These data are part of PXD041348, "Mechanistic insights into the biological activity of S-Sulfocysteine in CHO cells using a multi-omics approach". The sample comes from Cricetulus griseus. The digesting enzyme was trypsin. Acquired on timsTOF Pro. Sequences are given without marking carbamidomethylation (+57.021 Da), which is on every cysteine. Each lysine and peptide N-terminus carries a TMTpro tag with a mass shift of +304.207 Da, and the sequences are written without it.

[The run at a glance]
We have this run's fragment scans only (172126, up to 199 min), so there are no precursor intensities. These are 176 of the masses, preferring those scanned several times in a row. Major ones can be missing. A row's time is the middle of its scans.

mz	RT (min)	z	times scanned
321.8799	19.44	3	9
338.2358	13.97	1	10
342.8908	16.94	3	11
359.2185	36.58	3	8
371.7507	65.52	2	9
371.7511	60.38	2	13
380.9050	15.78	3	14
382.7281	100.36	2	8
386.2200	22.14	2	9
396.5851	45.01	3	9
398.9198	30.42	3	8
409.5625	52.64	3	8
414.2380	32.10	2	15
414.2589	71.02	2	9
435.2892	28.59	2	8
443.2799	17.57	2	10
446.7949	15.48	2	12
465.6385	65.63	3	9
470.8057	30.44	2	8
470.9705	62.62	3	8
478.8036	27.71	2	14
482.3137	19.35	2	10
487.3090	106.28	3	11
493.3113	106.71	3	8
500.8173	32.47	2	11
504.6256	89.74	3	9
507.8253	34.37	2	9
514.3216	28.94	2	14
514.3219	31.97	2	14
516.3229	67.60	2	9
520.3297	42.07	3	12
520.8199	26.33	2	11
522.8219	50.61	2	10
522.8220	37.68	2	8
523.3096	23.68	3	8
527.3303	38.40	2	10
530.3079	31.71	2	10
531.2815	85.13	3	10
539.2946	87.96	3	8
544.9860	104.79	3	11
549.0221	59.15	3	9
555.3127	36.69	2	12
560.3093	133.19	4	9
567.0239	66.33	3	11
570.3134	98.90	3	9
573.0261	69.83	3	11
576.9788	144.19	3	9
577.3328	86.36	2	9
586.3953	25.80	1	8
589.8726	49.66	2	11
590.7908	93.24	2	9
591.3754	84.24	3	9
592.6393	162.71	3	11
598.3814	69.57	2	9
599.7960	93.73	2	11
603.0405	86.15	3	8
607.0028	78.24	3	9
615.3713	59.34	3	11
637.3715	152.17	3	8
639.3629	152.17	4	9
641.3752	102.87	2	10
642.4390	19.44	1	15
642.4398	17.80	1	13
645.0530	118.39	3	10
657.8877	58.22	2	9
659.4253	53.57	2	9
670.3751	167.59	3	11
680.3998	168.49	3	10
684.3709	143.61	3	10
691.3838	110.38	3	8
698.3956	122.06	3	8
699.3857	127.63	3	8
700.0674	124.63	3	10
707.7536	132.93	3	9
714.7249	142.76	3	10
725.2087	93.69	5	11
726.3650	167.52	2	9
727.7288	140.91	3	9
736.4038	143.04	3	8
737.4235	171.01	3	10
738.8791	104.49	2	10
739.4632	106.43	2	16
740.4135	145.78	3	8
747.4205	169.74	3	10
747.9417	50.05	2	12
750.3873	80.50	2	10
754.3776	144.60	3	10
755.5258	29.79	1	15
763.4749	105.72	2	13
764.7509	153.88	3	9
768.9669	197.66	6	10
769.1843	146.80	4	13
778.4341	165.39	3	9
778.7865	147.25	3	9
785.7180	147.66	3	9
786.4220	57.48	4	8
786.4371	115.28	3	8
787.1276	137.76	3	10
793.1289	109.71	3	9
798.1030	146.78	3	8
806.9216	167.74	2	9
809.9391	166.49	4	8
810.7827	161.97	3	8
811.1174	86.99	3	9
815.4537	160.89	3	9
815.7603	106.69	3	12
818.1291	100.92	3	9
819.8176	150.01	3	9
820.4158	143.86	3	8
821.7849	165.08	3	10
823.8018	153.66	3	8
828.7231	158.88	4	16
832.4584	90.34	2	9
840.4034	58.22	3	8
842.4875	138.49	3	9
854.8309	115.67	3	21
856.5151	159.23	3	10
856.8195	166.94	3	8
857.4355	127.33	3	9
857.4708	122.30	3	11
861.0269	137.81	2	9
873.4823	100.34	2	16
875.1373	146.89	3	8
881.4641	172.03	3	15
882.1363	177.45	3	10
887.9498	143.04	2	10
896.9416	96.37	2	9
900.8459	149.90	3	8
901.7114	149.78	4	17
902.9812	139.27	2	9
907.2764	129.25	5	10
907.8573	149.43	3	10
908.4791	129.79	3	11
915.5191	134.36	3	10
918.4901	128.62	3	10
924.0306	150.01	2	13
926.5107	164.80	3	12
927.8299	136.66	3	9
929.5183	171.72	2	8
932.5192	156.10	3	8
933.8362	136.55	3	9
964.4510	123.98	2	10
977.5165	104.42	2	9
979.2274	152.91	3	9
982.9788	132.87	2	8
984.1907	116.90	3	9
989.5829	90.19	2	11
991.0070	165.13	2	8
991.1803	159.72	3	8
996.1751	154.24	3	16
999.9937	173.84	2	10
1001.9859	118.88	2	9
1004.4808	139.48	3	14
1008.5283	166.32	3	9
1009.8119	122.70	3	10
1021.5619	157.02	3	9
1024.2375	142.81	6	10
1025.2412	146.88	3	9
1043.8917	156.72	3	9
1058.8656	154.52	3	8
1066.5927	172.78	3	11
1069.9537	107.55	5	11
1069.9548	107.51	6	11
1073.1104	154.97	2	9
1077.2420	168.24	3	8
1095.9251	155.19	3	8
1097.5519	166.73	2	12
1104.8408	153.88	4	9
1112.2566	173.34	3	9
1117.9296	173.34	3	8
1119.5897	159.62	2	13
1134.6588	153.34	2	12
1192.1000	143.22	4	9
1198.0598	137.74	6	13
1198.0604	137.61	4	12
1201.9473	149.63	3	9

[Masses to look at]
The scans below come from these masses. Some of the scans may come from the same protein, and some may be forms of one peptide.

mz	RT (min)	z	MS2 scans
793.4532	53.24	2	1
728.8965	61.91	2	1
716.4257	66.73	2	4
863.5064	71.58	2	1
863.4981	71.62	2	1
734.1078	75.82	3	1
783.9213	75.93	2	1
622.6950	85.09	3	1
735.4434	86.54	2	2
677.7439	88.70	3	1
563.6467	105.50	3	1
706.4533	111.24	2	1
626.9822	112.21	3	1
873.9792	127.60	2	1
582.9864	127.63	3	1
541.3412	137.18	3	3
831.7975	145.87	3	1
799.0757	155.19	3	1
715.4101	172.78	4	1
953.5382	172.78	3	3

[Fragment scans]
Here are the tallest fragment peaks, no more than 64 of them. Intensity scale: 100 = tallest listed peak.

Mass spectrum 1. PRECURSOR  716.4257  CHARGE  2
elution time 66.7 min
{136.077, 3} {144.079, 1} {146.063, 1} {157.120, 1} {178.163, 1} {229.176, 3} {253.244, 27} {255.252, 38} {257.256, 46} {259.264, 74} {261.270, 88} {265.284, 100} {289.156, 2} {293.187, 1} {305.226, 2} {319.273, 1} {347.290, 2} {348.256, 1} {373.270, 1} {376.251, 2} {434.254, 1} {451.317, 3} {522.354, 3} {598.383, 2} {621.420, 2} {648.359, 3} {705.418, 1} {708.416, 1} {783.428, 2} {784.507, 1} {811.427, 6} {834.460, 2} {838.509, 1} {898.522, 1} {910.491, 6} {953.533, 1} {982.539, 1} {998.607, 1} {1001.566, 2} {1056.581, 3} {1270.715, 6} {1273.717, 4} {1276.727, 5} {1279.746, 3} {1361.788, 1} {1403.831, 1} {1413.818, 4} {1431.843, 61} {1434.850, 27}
Hits:
1) AASNYVAK, 90%
Source protein: Eukaryotic elongation factor 2 kinase (I79_023295, G3IHK4)
Explained peaks: 451.317: y1 | 522.354: y2 | 621.420: y3 | 898.522: y5 | 1056.581: y7 | 376.251: b1 | 648.359: b4 | 811.427: b5 | 910.491: b6 | 348.256: a1 | 783.428: a5 | 1431.843: precursor | 136.077: Y immonium

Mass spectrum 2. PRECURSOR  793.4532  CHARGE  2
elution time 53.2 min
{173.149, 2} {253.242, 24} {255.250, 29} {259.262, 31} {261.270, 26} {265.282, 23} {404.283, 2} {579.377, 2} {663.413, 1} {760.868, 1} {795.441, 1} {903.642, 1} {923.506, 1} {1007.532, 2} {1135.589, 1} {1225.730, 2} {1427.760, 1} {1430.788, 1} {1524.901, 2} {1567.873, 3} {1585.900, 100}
Hits:
1) VSATSQEQK, 90%
Source protein: Zinc finger CCCH domain-containing protein 14 (Zc3h14, A0A8C2M7M1)
Explained peaks: 579.377: y2 | 923.506: y5 | 404.283: b1 | 1007.532: b7 | 1135.589: b8 | 1585.900: precursor

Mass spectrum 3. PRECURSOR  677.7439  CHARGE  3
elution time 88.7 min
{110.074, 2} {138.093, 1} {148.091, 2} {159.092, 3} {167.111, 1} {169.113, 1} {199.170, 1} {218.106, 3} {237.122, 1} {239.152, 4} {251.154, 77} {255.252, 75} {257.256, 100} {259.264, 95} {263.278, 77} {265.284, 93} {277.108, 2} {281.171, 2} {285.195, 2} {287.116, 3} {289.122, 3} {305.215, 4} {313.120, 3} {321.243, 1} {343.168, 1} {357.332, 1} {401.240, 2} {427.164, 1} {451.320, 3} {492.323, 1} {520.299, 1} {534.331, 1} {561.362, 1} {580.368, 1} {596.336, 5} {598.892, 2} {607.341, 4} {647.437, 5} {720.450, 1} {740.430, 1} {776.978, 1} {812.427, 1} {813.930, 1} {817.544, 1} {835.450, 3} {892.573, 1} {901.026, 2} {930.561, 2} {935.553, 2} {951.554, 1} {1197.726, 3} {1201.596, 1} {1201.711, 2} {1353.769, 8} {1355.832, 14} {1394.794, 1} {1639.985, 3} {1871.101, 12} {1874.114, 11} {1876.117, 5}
Hits:
1) SSQLDALKEK, 90%
Source protein: Endoplasmic reticulum metallopeptidase 1 (H671_3g11312, A0A061I5Q7)
Explained peaks: 451.320: y1 | 580.368: y2 | 598.892: y5++ | 776.978: y8++ | 1639.985: y9 | 607.341: b3 | 835.450: b5 | 305.215: whole tag

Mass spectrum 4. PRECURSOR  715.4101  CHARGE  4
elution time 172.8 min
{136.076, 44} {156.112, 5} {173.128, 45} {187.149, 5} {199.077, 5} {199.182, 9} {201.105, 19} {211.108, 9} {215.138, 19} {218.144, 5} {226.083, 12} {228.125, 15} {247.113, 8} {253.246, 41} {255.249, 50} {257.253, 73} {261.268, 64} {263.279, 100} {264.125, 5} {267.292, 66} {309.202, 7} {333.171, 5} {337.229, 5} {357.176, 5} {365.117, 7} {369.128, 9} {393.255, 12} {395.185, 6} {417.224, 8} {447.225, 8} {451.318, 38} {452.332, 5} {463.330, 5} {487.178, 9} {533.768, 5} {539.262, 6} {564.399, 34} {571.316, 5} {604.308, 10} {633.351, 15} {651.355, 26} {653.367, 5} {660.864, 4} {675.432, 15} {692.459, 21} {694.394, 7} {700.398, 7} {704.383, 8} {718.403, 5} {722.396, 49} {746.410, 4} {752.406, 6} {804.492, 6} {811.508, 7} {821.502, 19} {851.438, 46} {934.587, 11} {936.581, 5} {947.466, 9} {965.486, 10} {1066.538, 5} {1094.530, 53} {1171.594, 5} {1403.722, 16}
Hits:
1) TTGSAENEILTVQYLLEQIK, 99%
Source protein: Endoplasmic reticulum metallopeptidase 1 (H671_3g11312, A0A061I5Q7)
Explained peaks: 451.318: y1 | 564.399: y2 | 692.459: y3 | 821.502: y4 | 934.587: y5 | 651.355: b4 | 722.396: b5 | 851.438: b6 | 965.486: b7 | 1094.530: b8 | 675.432: y3-NH3 | 633.351: b4-H2O | 704.383: b5-H2O | 947.466: b7-H2O | 1403.722: b11-H2O | 357.176: int(NEI) | 136.076: Y immonium

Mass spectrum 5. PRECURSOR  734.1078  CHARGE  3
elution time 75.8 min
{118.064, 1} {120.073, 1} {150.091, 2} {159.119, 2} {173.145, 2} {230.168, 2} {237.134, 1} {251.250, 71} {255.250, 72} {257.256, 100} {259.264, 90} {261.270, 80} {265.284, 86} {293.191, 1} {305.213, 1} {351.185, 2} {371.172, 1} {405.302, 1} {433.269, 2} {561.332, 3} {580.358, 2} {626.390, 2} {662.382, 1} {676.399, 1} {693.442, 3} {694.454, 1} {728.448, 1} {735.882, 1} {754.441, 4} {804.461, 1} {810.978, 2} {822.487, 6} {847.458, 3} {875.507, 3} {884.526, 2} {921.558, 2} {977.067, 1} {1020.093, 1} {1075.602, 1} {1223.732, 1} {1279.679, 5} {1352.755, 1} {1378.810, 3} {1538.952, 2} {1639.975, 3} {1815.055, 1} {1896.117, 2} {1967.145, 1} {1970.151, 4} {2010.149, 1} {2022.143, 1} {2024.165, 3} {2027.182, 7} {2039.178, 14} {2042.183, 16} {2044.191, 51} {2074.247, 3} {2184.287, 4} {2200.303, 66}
Hits:
1) QQTANKVEIEK, 90%
Source protein: Rab GTPase-activating protein 1 (Rabgap1, A0A8C2LMG0)
Explained peaks: 580.358: y2 | 693.442: y3 | 822.487: y4 | 921.558: y5 | 1538.952: y8 | 1639.975: y9 | 884.526: y10++ | 433.269: b1 | 561.332: b2 | 662.382: b3 | 847.458: b5 | 1378.810: b7 | 754.441: b8++ | 810.978: b9++ | 875.507: b10++ | 2200.303: precursor | 305.213: whole tag

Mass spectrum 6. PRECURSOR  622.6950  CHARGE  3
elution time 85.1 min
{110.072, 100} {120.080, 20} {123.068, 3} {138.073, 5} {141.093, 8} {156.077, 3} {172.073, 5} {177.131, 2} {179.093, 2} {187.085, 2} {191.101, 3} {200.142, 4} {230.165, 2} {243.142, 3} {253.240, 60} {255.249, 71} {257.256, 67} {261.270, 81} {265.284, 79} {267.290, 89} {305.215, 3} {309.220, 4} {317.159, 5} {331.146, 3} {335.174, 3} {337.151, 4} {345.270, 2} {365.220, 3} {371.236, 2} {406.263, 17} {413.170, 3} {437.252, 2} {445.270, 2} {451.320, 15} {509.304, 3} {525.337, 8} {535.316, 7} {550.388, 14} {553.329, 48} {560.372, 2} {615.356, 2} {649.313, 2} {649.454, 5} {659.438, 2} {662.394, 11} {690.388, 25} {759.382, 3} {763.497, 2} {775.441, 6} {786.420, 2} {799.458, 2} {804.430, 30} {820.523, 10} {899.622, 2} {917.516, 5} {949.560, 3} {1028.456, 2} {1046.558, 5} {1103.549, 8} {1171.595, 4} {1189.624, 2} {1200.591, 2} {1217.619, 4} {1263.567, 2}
Hits:
1) TFHNLEGNVVK, 99%
Source protein: Endoplasmic reticulum metallopeptidase 1 (H671_3g11312, A0A061I5Q7)
Explained peaks: 451.320: y1 | 550.388: y2 | 649.454: y3 | 763.497: y4 | 820.523: y5 | 949.560: y6 | 406.263: b1 | 553.329: b2 | 690.388: b3 | 804.430: b4 | 917.516: b5 | 1046.558: b6 | 1217.619: b8 | 535.316: b2-H2O | 786.420: b4-H2O | 1200.591: b8-NH3 | 525.337: a2 | 662.394: a3 | 1189.624: a8 | 110.072: H immonium | 120.080: F immonium | 305.215: whole tag

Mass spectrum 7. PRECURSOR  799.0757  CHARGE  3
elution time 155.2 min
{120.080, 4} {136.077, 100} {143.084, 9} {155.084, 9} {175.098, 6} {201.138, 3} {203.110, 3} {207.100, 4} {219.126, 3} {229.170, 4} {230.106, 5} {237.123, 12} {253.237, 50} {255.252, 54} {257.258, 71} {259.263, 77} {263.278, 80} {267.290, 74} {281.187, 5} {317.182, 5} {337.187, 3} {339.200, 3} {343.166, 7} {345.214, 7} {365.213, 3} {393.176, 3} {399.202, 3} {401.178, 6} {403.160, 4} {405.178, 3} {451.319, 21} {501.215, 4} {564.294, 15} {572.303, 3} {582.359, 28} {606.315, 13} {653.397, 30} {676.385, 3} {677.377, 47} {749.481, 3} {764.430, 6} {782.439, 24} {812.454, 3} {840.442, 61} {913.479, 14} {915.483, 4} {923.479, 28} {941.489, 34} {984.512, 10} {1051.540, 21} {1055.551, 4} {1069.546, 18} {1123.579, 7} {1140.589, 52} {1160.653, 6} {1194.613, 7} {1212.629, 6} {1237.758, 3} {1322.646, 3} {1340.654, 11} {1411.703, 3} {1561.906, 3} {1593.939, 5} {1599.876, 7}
Hits:
1) SGDLYTQAAEAAMEAMK, 99%
Source protein: Eukaryotic elongation factor 2 kinase (I79_023295, G3IHK4)
Explained peaks: 451.319: y1 | 582.359: y2 | 653.397: y3 | 782.439: y4 | 913.479: y5 | 984.512: y6 | 1055.551: y7 | 564.294: b3 | 677.377: b4 | 840.442: b5 | 941.489: b6 | 1069.546: b7 | 1140.589: b8 | 1340.654: b10 | 1411.703: b11 | 764.430: y4-H2O | 923.479: b6-H2O | 1051.540: b7-H2O | 1322.646: b10-H2O | 393.176: int(YTQ) | 136.077: Y immonium

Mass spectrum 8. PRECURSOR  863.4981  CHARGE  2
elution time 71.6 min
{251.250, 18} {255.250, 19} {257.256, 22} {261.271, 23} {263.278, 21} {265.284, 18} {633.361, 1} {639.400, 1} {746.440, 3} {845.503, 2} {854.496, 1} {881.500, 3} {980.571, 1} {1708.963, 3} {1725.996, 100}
Hits:
1) EQALVNQSTK, 90%
Source protein: Eukaryotic elongation factor 2 kinase (I79_023295, G3IHK4)
Explained peaks: 639.400: y3 | 881.500: y5 | 980.571: y6 | 633.361: b3 | 746.440: b4 | 845.503: b5 | 854.496: precursor-H2O++ | 1725.996: precursor

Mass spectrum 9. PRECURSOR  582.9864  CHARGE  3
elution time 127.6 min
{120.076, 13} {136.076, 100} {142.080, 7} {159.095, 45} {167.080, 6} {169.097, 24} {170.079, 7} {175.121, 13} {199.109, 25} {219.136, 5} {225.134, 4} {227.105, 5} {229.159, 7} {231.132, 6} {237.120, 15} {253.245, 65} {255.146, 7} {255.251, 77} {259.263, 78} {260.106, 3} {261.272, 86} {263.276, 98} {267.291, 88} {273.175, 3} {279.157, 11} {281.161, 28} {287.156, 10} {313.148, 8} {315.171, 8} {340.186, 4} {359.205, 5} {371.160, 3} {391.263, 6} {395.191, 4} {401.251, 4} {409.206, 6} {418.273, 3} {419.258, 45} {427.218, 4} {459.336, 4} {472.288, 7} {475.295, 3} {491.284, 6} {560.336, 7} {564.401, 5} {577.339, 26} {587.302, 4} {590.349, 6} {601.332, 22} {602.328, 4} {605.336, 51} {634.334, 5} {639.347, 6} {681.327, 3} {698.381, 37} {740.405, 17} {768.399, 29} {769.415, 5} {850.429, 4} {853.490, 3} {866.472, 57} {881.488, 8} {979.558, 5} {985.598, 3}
Hits:
1) NWYLPAPEISPR, 99%
Source protein: Endoplasmic reticulum metallopeptidase 1 (H671_3g11312, A0A061I5Q7)
Explained peaks: 175.121: y1 | 359.205: y3 | 472.288: y4 | 601.332: y5 | 698.381: y6 | 769.415: y7 | 866.472: y8 | 979.558: y9 | 419.258: b1 | 605.336: b2 | 768.399: b3 | 881.488: b4 | 255.146: y2-NH3 | 391.263: a1 | 577.339: a2 | 740.405: a3 | 853.490: a4 | 340.186: int(PEI) | 395.191: int(PAPE) | 427.218: int(PEIS) | 136.076: Y immonium

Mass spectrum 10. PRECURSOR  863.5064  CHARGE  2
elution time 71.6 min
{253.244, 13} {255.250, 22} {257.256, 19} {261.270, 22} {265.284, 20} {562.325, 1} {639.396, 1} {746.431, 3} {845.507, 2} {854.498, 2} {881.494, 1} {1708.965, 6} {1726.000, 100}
The same precursor as scan 8 and at about the same time. The peaks in common include scan 8's b4, b5, y3 and y5.
Hits:
1) EQALVNQSTK, 90%
Source protein: Eukaryotic elongation factor 2 kinase (I79_023295, G3IHK4)
Explained peaks: 639.396: y3 | 881.494: y5 | 746.431: b4 | 845.507: b5 | 854.498: precursor-H2O++ | 1726.000: precursor

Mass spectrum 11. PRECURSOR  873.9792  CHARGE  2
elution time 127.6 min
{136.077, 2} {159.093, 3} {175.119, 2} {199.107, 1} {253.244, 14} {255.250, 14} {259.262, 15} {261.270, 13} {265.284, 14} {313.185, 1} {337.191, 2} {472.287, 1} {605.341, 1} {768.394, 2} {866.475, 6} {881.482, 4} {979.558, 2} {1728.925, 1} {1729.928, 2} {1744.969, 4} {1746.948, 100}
Same neutral mass as scan 9, at another charge and at about the same time. The peaks in common include that scan's b2, b3, b4, y1, y4, y8 and y9.
Hits:
1) NWYLPAPEISPR, 90%
Source protein: Endoplasmic reticulum metallopeptidase 1 (H671_3g11312, A0A061I5Q7)
Explained peaks: 175.119: y1 | 472.287: y4 | 866.475: y8 | 979.558: y9 | 605.341: b2 | 768.394: b3 | 881.482: b4 | 1746.948: precursor | 136.077: Y immonium | 159.093: W immonium

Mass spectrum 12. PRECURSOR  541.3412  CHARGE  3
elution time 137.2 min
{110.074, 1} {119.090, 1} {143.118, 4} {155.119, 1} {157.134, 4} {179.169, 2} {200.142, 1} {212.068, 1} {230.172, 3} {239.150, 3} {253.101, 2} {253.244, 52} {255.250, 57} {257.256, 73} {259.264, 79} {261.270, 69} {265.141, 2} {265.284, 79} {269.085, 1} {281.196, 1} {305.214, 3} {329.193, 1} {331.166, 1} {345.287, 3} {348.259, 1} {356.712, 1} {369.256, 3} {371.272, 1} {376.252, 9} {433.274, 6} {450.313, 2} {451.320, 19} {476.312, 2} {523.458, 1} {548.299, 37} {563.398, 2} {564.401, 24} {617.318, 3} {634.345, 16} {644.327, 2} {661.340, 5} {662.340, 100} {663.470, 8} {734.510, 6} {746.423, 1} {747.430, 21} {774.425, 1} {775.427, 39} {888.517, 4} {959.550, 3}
Hits:
1) AGDNILAVLK, 99%
Source protein: Endoplasmic reticulum metallopeptidase 1 (H671_3g11312, A0A061I5Q7)
Explained peaks: 451.320: y1 | 564.401: y2 | 663.470: y3 | 734.510: y4 | 376.252: b1 | 433.274: b2 | 548.299: b3 | 662.340: b4 | 775.427: b5 | 888.517: b6 | 959.550: b7 | 644.327: b4-H2O | 348.259: a1 | 634.345: a4 | 747.430: a5 | 305.214: whole tag

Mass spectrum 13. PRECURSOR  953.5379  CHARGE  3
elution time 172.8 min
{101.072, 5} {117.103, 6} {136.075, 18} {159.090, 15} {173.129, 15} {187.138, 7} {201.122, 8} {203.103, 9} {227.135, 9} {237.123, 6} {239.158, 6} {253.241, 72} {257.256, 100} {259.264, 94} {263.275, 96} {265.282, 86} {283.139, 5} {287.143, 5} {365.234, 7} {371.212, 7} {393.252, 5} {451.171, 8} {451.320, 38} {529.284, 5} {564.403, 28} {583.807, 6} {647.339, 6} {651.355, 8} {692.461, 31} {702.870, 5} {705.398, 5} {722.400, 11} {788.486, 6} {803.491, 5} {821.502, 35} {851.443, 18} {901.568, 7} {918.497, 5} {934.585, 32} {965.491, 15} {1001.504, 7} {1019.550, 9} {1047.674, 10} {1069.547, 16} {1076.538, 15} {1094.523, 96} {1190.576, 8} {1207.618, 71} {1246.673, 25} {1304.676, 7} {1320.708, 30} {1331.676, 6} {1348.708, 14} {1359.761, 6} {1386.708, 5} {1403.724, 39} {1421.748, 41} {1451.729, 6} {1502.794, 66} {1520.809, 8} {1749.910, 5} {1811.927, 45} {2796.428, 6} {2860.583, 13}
Same neutral mass as scan 4, in a different charge state and at about the same time. Shared peaks include that scan's b6, b7, b8, y1, y2, y3, y4 and y5.
Hits:
1) TTGSAENEILTVQYLLEQIK, 99%
Source protein: Endoplasmic reticulum metallopeptidase 1 (H671_3g11312, A0A061I5Q7)
Explained peaks: 451.320: y1 | 564.403: y2 | 692.461: y3 | 821.502: y4 | 934.585: y5 | 1047.674: y6 | 651.355: b4 | 722.400: b5 | 851.443: b6 | 965.491: b7 | 1094.523: b8 | 1207.618: b9 | 1320.708: b10 | 1421.748: b11 | 1520.809: b12 | 1811.927: b14 | 803.491: y4-H2O | 1190.576: b9-NH3 | 1403.724: b11-H2O | 1502.794: b12-H2O | 173.129: int(TV-CO) | 201.122: int(TV) | 101.072: Q immonium | 136.075: Y immonium

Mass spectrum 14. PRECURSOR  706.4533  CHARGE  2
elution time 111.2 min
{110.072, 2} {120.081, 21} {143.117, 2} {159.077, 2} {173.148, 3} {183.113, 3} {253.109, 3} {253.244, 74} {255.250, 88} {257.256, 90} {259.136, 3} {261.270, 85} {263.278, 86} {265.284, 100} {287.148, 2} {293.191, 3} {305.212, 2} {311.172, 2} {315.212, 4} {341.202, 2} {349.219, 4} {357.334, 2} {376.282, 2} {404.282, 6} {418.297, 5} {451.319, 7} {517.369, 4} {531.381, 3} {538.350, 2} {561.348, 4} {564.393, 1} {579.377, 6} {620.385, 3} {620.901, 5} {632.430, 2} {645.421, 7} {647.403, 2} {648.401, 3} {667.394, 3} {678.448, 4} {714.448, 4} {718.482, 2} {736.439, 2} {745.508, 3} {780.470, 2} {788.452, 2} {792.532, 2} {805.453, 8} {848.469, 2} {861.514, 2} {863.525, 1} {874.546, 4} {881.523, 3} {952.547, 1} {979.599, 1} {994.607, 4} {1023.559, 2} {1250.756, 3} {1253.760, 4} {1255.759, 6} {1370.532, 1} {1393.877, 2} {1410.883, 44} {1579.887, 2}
Hits:
1) ILTLESK, 85%
2) anything else, 15%
Source protein: Striatin (Strn, A0A9J7JY89)
Explained peaks: 451.319: y1 | 538.350: y2 | 667.394: y3 | 780.470: y4 | 881.523: y5 | 994.607: y6 | 418.297: b1 | 531.381: b2 | 632.430: b3 | 745.508: b4 | 874.546: b5 | 305.212: whole tag

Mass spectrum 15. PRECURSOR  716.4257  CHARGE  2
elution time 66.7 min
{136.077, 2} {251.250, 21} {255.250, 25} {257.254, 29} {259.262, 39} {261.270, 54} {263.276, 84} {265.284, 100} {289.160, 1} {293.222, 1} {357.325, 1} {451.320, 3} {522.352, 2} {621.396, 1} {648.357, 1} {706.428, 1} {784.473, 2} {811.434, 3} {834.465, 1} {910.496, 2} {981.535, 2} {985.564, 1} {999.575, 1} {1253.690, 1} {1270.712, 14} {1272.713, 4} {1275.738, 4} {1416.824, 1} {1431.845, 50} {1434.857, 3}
The same precursor as scan 1 and at about the same time. Shared peaks include scan 1's b4, b5, b6, y1 and y2.
Hits:
1) AASNYVAK, 90%
Source protein: Eukaryotic elongation factor 2 kinase (I79_023295, G3IHK4)
Explained peaks: 451.320: y1 | 522.352: y2 | 985.564: y6 | 648.357: b4 | 811.434: b5 | 910.496: b6 | 981.535: b7 | 1431.845: precursor | 136.077: Y immonium

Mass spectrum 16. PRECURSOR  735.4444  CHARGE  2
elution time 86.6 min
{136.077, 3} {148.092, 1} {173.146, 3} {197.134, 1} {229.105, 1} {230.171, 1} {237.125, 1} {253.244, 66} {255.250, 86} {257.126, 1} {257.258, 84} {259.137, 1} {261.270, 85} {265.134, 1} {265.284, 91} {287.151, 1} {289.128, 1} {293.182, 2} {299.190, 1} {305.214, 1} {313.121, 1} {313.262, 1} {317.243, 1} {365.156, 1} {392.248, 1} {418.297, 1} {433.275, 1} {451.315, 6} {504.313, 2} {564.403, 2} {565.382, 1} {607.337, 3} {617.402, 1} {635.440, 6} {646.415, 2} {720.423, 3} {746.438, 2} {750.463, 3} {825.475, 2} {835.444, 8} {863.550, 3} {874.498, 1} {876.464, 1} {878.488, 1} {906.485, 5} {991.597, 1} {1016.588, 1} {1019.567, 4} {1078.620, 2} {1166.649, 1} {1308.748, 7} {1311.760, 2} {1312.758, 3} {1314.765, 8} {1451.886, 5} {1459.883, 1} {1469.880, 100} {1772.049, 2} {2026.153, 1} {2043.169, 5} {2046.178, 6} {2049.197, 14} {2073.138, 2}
Against scan 3, the neutral mass is about 561.34 Da lighter. Recurring here: scan 3's b3, b5 and y1.
Hits:
1) SSQLDALK, 90%
Source protein: Endoplasmic reticulum metallopeptidase 1 (H671_3g11312, A0A061I5Q7)
Explained peaks: 451.315: y1 | 564.403: y2 | 635.440: y3 | 750.463: y4 | 863.550: y5 | 991.597: y6 | 392.248: b1 | 607.337: b3 | 720.423: b4 | 835.444: b5 | 906.485: b6 | 1019.567: b7 | 878.488: a6 | 1469.880: precursor | 305.214: whole tag

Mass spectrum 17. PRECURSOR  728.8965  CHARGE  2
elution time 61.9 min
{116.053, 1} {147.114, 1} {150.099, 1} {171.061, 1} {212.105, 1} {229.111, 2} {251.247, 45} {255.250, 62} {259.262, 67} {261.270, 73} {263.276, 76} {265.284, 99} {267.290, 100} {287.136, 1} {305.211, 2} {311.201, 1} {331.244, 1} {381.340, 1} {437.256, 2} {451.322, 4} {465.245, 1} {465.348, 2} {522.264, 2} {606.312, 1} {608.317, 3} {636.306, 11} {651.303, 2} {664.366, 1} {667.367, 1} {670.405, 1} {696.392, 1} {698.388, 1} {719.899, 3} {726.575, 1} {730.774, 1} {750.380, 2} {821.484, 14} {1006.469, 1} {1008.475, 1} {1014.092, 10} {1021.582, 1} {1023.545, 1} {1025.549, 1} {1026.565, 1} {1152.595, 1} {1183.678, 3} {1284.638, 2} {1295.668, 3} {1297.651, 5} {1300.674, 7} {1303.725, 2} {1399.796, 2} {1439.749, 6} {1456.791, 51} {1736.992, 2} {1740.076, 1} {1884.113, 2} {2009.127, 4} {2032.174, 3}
Hits:
1) CGNPCIK, 90%
Source protein: Eukaryotic elongation factor 2 kinase (I79_023295, G3IHK4)
Explained peaks: 451.322: y1 | 821.484: y4 | 465.245: b1 | 522.264: b2 | 636.306: b3 | 1006.469: b6 | 608.317: a3 | 719.899: precursor-H2O++ | 1456.791: precursor | 305.211: whole tag

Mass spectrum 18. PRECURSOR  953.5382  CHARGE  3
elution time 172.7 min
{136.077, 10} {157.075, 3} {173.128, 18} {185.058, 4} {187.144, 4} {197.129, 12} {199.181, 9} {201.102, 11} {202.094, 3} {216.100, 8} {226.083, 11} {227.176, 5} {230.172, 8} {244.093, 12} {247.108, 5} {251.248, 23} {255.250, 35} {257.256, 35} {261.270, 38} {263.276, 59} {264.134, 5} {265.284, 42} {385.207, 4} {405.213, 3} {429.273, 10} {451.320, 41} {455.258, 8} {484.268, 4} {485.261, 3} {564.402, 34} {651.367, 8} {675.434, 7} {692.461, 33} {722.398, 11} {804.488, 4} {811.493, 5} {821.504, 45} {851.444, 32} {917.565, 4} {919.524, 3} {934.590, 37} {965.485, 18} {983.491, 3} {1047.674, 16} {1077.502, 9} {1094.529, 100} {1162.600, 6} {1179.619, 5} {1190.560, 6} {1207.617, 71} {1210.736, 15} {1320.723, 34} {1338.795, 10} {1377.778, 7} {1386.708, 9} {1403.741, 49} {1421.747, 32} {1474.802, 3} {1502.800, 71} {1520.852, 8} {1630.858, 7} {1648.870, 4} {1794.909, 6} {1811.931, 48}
The same precursor as scan 13 and at about the same time. Shared peaks include that scan's b11, b14, y1, y2, y3, y4, y5 and y6.
Hits:
1) TTGSAENEILTVQYLLEQIK, 99%
Source protein: Endoplasmic reticulum metallopeptidase 1 (H671_3g11312, A0A061I5Q7)
Explained peaks: 451.320: y1 | 564.402: y2 | 692.461: y3 | 821.504: y4 | 934.590: y5 | 1047.674: y6 | 1210.736: y7 | 1338.795: y8 | 651.367: b4 | 722.398: b5 | 851.444: b6 | 965.485: b7 | 1094.529: b8 | 1207.617: b9 | 1421.747: b11 | 1648.870: b13 | 1811.931: b14 | 675.434: y3-NH3 | 917.565: y5-NH3 | 1077.502: b8-NH3 | 1403.741: b11-H2O | 1502.800: b12-H2O | 1630.858: b13-H2O | 1794.909: b14-NH3 | 1179.619: a9 | 199.181: int(IL-CO) | 216.100: int(GSA) | 226.083: int(EN-H2O) | 227.176: int(IL) | 244.093: int(EN) | 405.213: int(QYL) | 136.077: Y immonium

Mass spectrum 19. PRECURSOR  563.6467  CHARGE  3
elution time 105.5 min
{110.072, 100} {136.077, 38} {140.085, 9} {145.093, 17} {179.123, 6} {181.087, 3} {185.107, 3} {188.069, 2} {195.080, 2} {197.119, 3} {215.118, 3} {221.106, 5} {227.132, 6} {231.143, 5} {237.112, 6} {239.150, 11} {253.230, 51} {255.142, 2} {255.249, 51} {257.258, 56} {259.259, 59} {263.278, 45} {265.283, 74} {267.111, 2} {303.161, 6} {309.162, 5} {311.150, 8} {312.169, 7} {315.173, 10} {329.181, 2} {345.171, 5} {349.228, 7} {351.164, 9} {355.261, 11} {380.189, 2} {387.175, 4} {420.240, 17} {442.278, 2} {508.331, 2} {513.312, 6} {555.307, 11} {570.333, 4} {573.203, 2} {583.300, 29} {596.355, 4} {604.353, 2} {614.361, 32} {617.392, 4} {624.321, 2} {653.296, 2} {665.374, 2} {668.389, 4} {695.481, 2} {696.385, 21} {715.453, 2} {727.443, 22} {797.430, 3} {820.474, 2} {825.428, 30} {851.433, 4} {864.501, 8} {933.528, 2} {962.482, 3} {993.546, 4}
Hits:
1) DYLEHITAIGPR, 99%
Source protein: Endoplasmic reticulum metallopeptidase 1 (H671_3g11312, A0A061I5Q7)
Explained peaks: 442.278: y4 | 513.312: y5 | 614.361: y6 | 727.443: y7 | 864.501: y8 | 993.546: y9 | 420.240: b1 | 583.300: b2 | 696.385: b3 | 825.428: b4 | 962.482: b5 | 255.142: y2-NH3 | 312.169: y3-NH3 | 596.355: y6-H2O | 555.307: a2 | 668.389: a3 | 797.430: a4 | 380.189: int(LEH) | 110.072: H immonium | 136.077: Y immonium

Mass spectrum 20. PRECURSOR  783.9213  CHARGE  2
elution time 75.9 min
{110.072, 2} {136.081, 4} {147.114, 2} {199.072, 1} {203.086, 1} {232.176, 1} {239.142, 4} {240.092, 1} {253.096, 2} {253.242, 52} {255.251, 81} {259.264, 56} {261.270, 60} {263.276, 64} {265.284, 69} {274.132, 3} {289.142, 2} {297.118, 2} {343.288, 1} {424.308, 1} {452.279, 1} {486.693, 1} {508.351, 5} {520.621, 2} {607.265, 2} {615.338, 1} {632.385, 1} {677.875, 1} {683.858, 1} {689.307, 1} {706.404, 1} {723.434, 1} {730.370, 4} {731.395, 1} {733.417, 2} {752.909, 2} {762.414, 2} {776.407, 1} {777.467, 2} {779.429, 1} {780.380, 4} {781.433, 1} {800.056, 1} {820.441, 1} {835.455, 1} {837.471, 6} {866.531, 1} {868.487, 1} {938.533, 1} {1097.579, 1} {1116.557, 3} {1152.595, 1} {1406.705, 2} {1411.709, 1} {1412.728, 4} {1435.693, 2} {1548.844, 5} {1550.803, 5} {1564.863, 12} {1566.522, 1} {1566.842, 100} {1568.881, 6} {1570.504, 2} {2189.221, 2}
Hits:
1) FYDNNTGK, 90%
Source protein: Striatin (Strn, A0A9J7JY89)
Explained peaks: 508.351: y2 | 723.434: y4 | 837.471: y5 | 452.279: b1 | 615.338: b2 | 730.370: b3 | 706.404: y4-NH3 | 820.441: y5-NH3 | 1566.842: precursor

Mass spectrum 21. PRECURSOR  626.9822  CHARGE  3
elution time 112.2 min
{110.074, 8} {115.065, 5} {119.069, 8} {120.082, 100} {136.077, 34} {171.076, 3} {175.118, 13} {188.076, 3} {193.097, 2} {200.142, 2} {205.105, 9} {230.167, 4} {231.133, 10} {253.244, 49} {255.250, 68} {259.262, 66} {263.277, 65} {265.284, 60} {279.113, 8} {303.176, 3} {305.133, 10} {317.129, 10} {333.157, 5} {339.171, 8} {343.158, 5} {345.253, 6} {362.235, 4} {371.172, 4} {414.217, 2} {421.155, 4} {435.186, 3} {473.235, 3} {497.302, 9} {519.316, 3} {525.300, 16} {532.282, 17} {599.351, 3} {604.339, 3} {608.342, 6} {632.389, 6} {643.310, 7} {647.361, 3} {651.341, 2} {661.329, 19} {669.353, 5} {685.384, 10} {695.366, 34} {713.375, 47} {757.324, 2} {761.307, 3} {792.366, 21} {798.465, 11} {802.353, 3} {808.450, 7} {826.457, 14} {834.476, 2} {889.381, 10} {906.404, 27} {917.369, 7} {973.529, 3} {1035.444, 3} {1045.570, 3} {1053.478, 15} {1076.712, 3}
Hits:
1) GYTSIFNMETQQR, 99%
Source protein: Striatin (Strn, A0A9J7JY89)
Explained peaks: 175.118: y1 | 303.176: y2 | 532.282: y4 | 661.329: y5 | 792.366: y6 | 906.404: y7 | 1053.478: y8 | 362.235: b1 | 525.300: b2 | 713.375: b4 | 826.457: b5 | 973.529: b6 | 643.310: y5-H2O | 889.381: y7-NH3 | 608.342: b3-H2O | 695.366: b4-H2O | 808.450: b5-H2O | 497.302: a2 | 685.384: a4 | 798.465: a5 | 120.082: F immonium | 136.077: Y immonium

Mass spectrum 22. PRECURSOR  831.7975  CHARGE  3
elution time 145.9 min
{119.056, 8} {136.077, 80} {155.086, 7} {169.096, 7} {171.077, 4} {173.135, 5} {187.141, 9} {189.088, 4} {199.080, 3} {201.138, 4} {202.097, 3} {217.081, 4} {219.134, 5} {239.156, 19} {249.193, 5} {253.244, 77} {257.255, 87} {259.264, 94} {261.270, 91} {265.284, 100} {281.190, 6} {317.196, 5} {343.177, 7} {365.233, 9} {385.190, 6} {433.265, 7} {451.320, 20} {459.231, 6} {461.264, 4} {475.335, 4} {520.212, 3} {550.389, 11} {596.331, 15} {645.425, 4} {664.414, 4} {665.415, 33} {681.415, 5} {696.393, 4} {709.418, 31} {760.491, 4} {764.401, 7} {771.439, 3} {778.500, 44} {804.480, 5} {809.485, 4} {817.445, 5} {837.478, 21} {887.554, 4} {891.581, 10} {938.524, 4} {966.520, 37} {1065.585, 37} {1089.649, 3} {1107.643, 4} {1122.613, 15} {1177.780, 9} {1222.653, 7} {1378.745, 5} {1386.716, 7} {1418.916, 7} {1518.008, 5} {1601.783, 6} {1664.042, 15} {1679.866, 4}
Hits:
1) QYLQEVGYTDTILDVK, 99%
Source protein: Striatin (Strn, A0A9J7JY89)
Explained peaks: 451.320: y1 | 550.389: y2 | 665.415: y3 | 778.500: y4 | 891.581: y5 | 1107.643: y7 | 433.265: b1 | 596.331: b2 | 709.418: b3 | 837.478: b4 | 966.520: b5 | 1065.585: b6 | 1122.613: b7 | 1386.716: b9 | 760.491: y4-H2O | 1089.649: y7-H2O | 681.415: a3 | 809.485: a4 | 938.524: a5 | 136.077: Y immonium

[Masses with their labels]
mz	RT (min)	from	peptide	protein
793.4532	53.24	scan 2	VSATSQEQK	Zc3h14
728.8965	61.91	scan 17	CGNPCIK	Eukaryotic elongation factor 2 kinase (G3IHK4)
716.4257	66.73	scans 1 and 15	AASNYVAK	Eukaryotic elongation factor 2 kinase (G3IHK4)
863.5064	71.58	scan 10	EQALVNQSTK	Eukaryotic elongation factor 2 kinase (G3IHK4)
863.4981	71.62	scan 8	EQALVNQSTK	Eukaryotic elongation factor 2 kinase (G3IHK4)
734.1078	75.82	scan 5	QQTANKVEIEK	Rabgap1
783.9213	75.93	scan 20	FYDNNTGK	Strn
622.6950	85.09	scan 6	TFHNLEGNVVK	Endoplasmic reticulum metallopeptidase 1 (A0A061I5Q7)
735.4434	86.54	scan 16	SSQLDALK	Endoplasmic reticulum metallopeptidase 1 (A0A061I5Q7)
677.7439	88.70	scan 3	SSQLDALKEK	Endoplasmic reticulum metallopeptidase 1 (A0A061I5Q7)
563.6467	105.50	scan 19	DYLEHITAIGPR	Endoplasmic reticulum metallopeptidase 1 (A0A061I5Q7)
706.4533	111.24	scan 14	ILTLESK	Strn
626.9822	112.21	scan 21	GYTSIFNMETQQR	Strn
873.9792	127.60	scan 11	NWYLPAPEISPR	Endoplasmic reticulum metallopeptidase 1 (A0A061I5Q7)
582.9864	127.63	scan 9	NWYLPAPEISPR	Endoplasmic reticulum metallopeptidase 1 (A0A061I5Q7)
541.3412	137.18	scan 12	AGDNILAVLK	Endoplasmic reticulum metallopeptidase 1 (A0A061I5Q7)
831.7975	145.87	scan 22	QYLQEVGYTDTILDVK	Strn
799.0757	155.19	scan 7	SGDLYTQAAEAAMEAMK	Eukaryotic elongation factor 2 kinase (G3IHK4)
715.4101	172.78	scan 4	TTGSAENEILTVQYLLEQIK	Endoplasmic reticulum metallopeptidase 1 (A0A061I5Q7)
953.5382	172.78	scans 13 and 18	TTGSAENEILTVQYLLEQIK	Endoplasmic reticulum metallopeptidase 1 (A0A061I5Q7)

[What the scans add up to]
- Scans 1, 7, 8, 10, 15 and 17: 4 peptides of Eukaryotic elongation factor 2 kinase (I79_023295, G3IHK4). These scans cover residues 184-191, 353-362, 378-384 and 721-737 of its 757 residues.
- Scans 3, 4, 6, 9, 11, 12, 13, 16, 18 and 19: 7 peptides of Endoplasmic reticulum metallopeptidase 1 (H671_3g11312, A0A061I5Q7). These scans cover residues 137-168, 394-403, 717-727, 782-793 and 900-909 of its 928 residues.
- Scans 14, 20, 21 and 22: 4 peptides of Striatin (Strn, A0A9J7JY89). These scans cover residues 164-179, 666-685 and 719-726 of its 809 residues.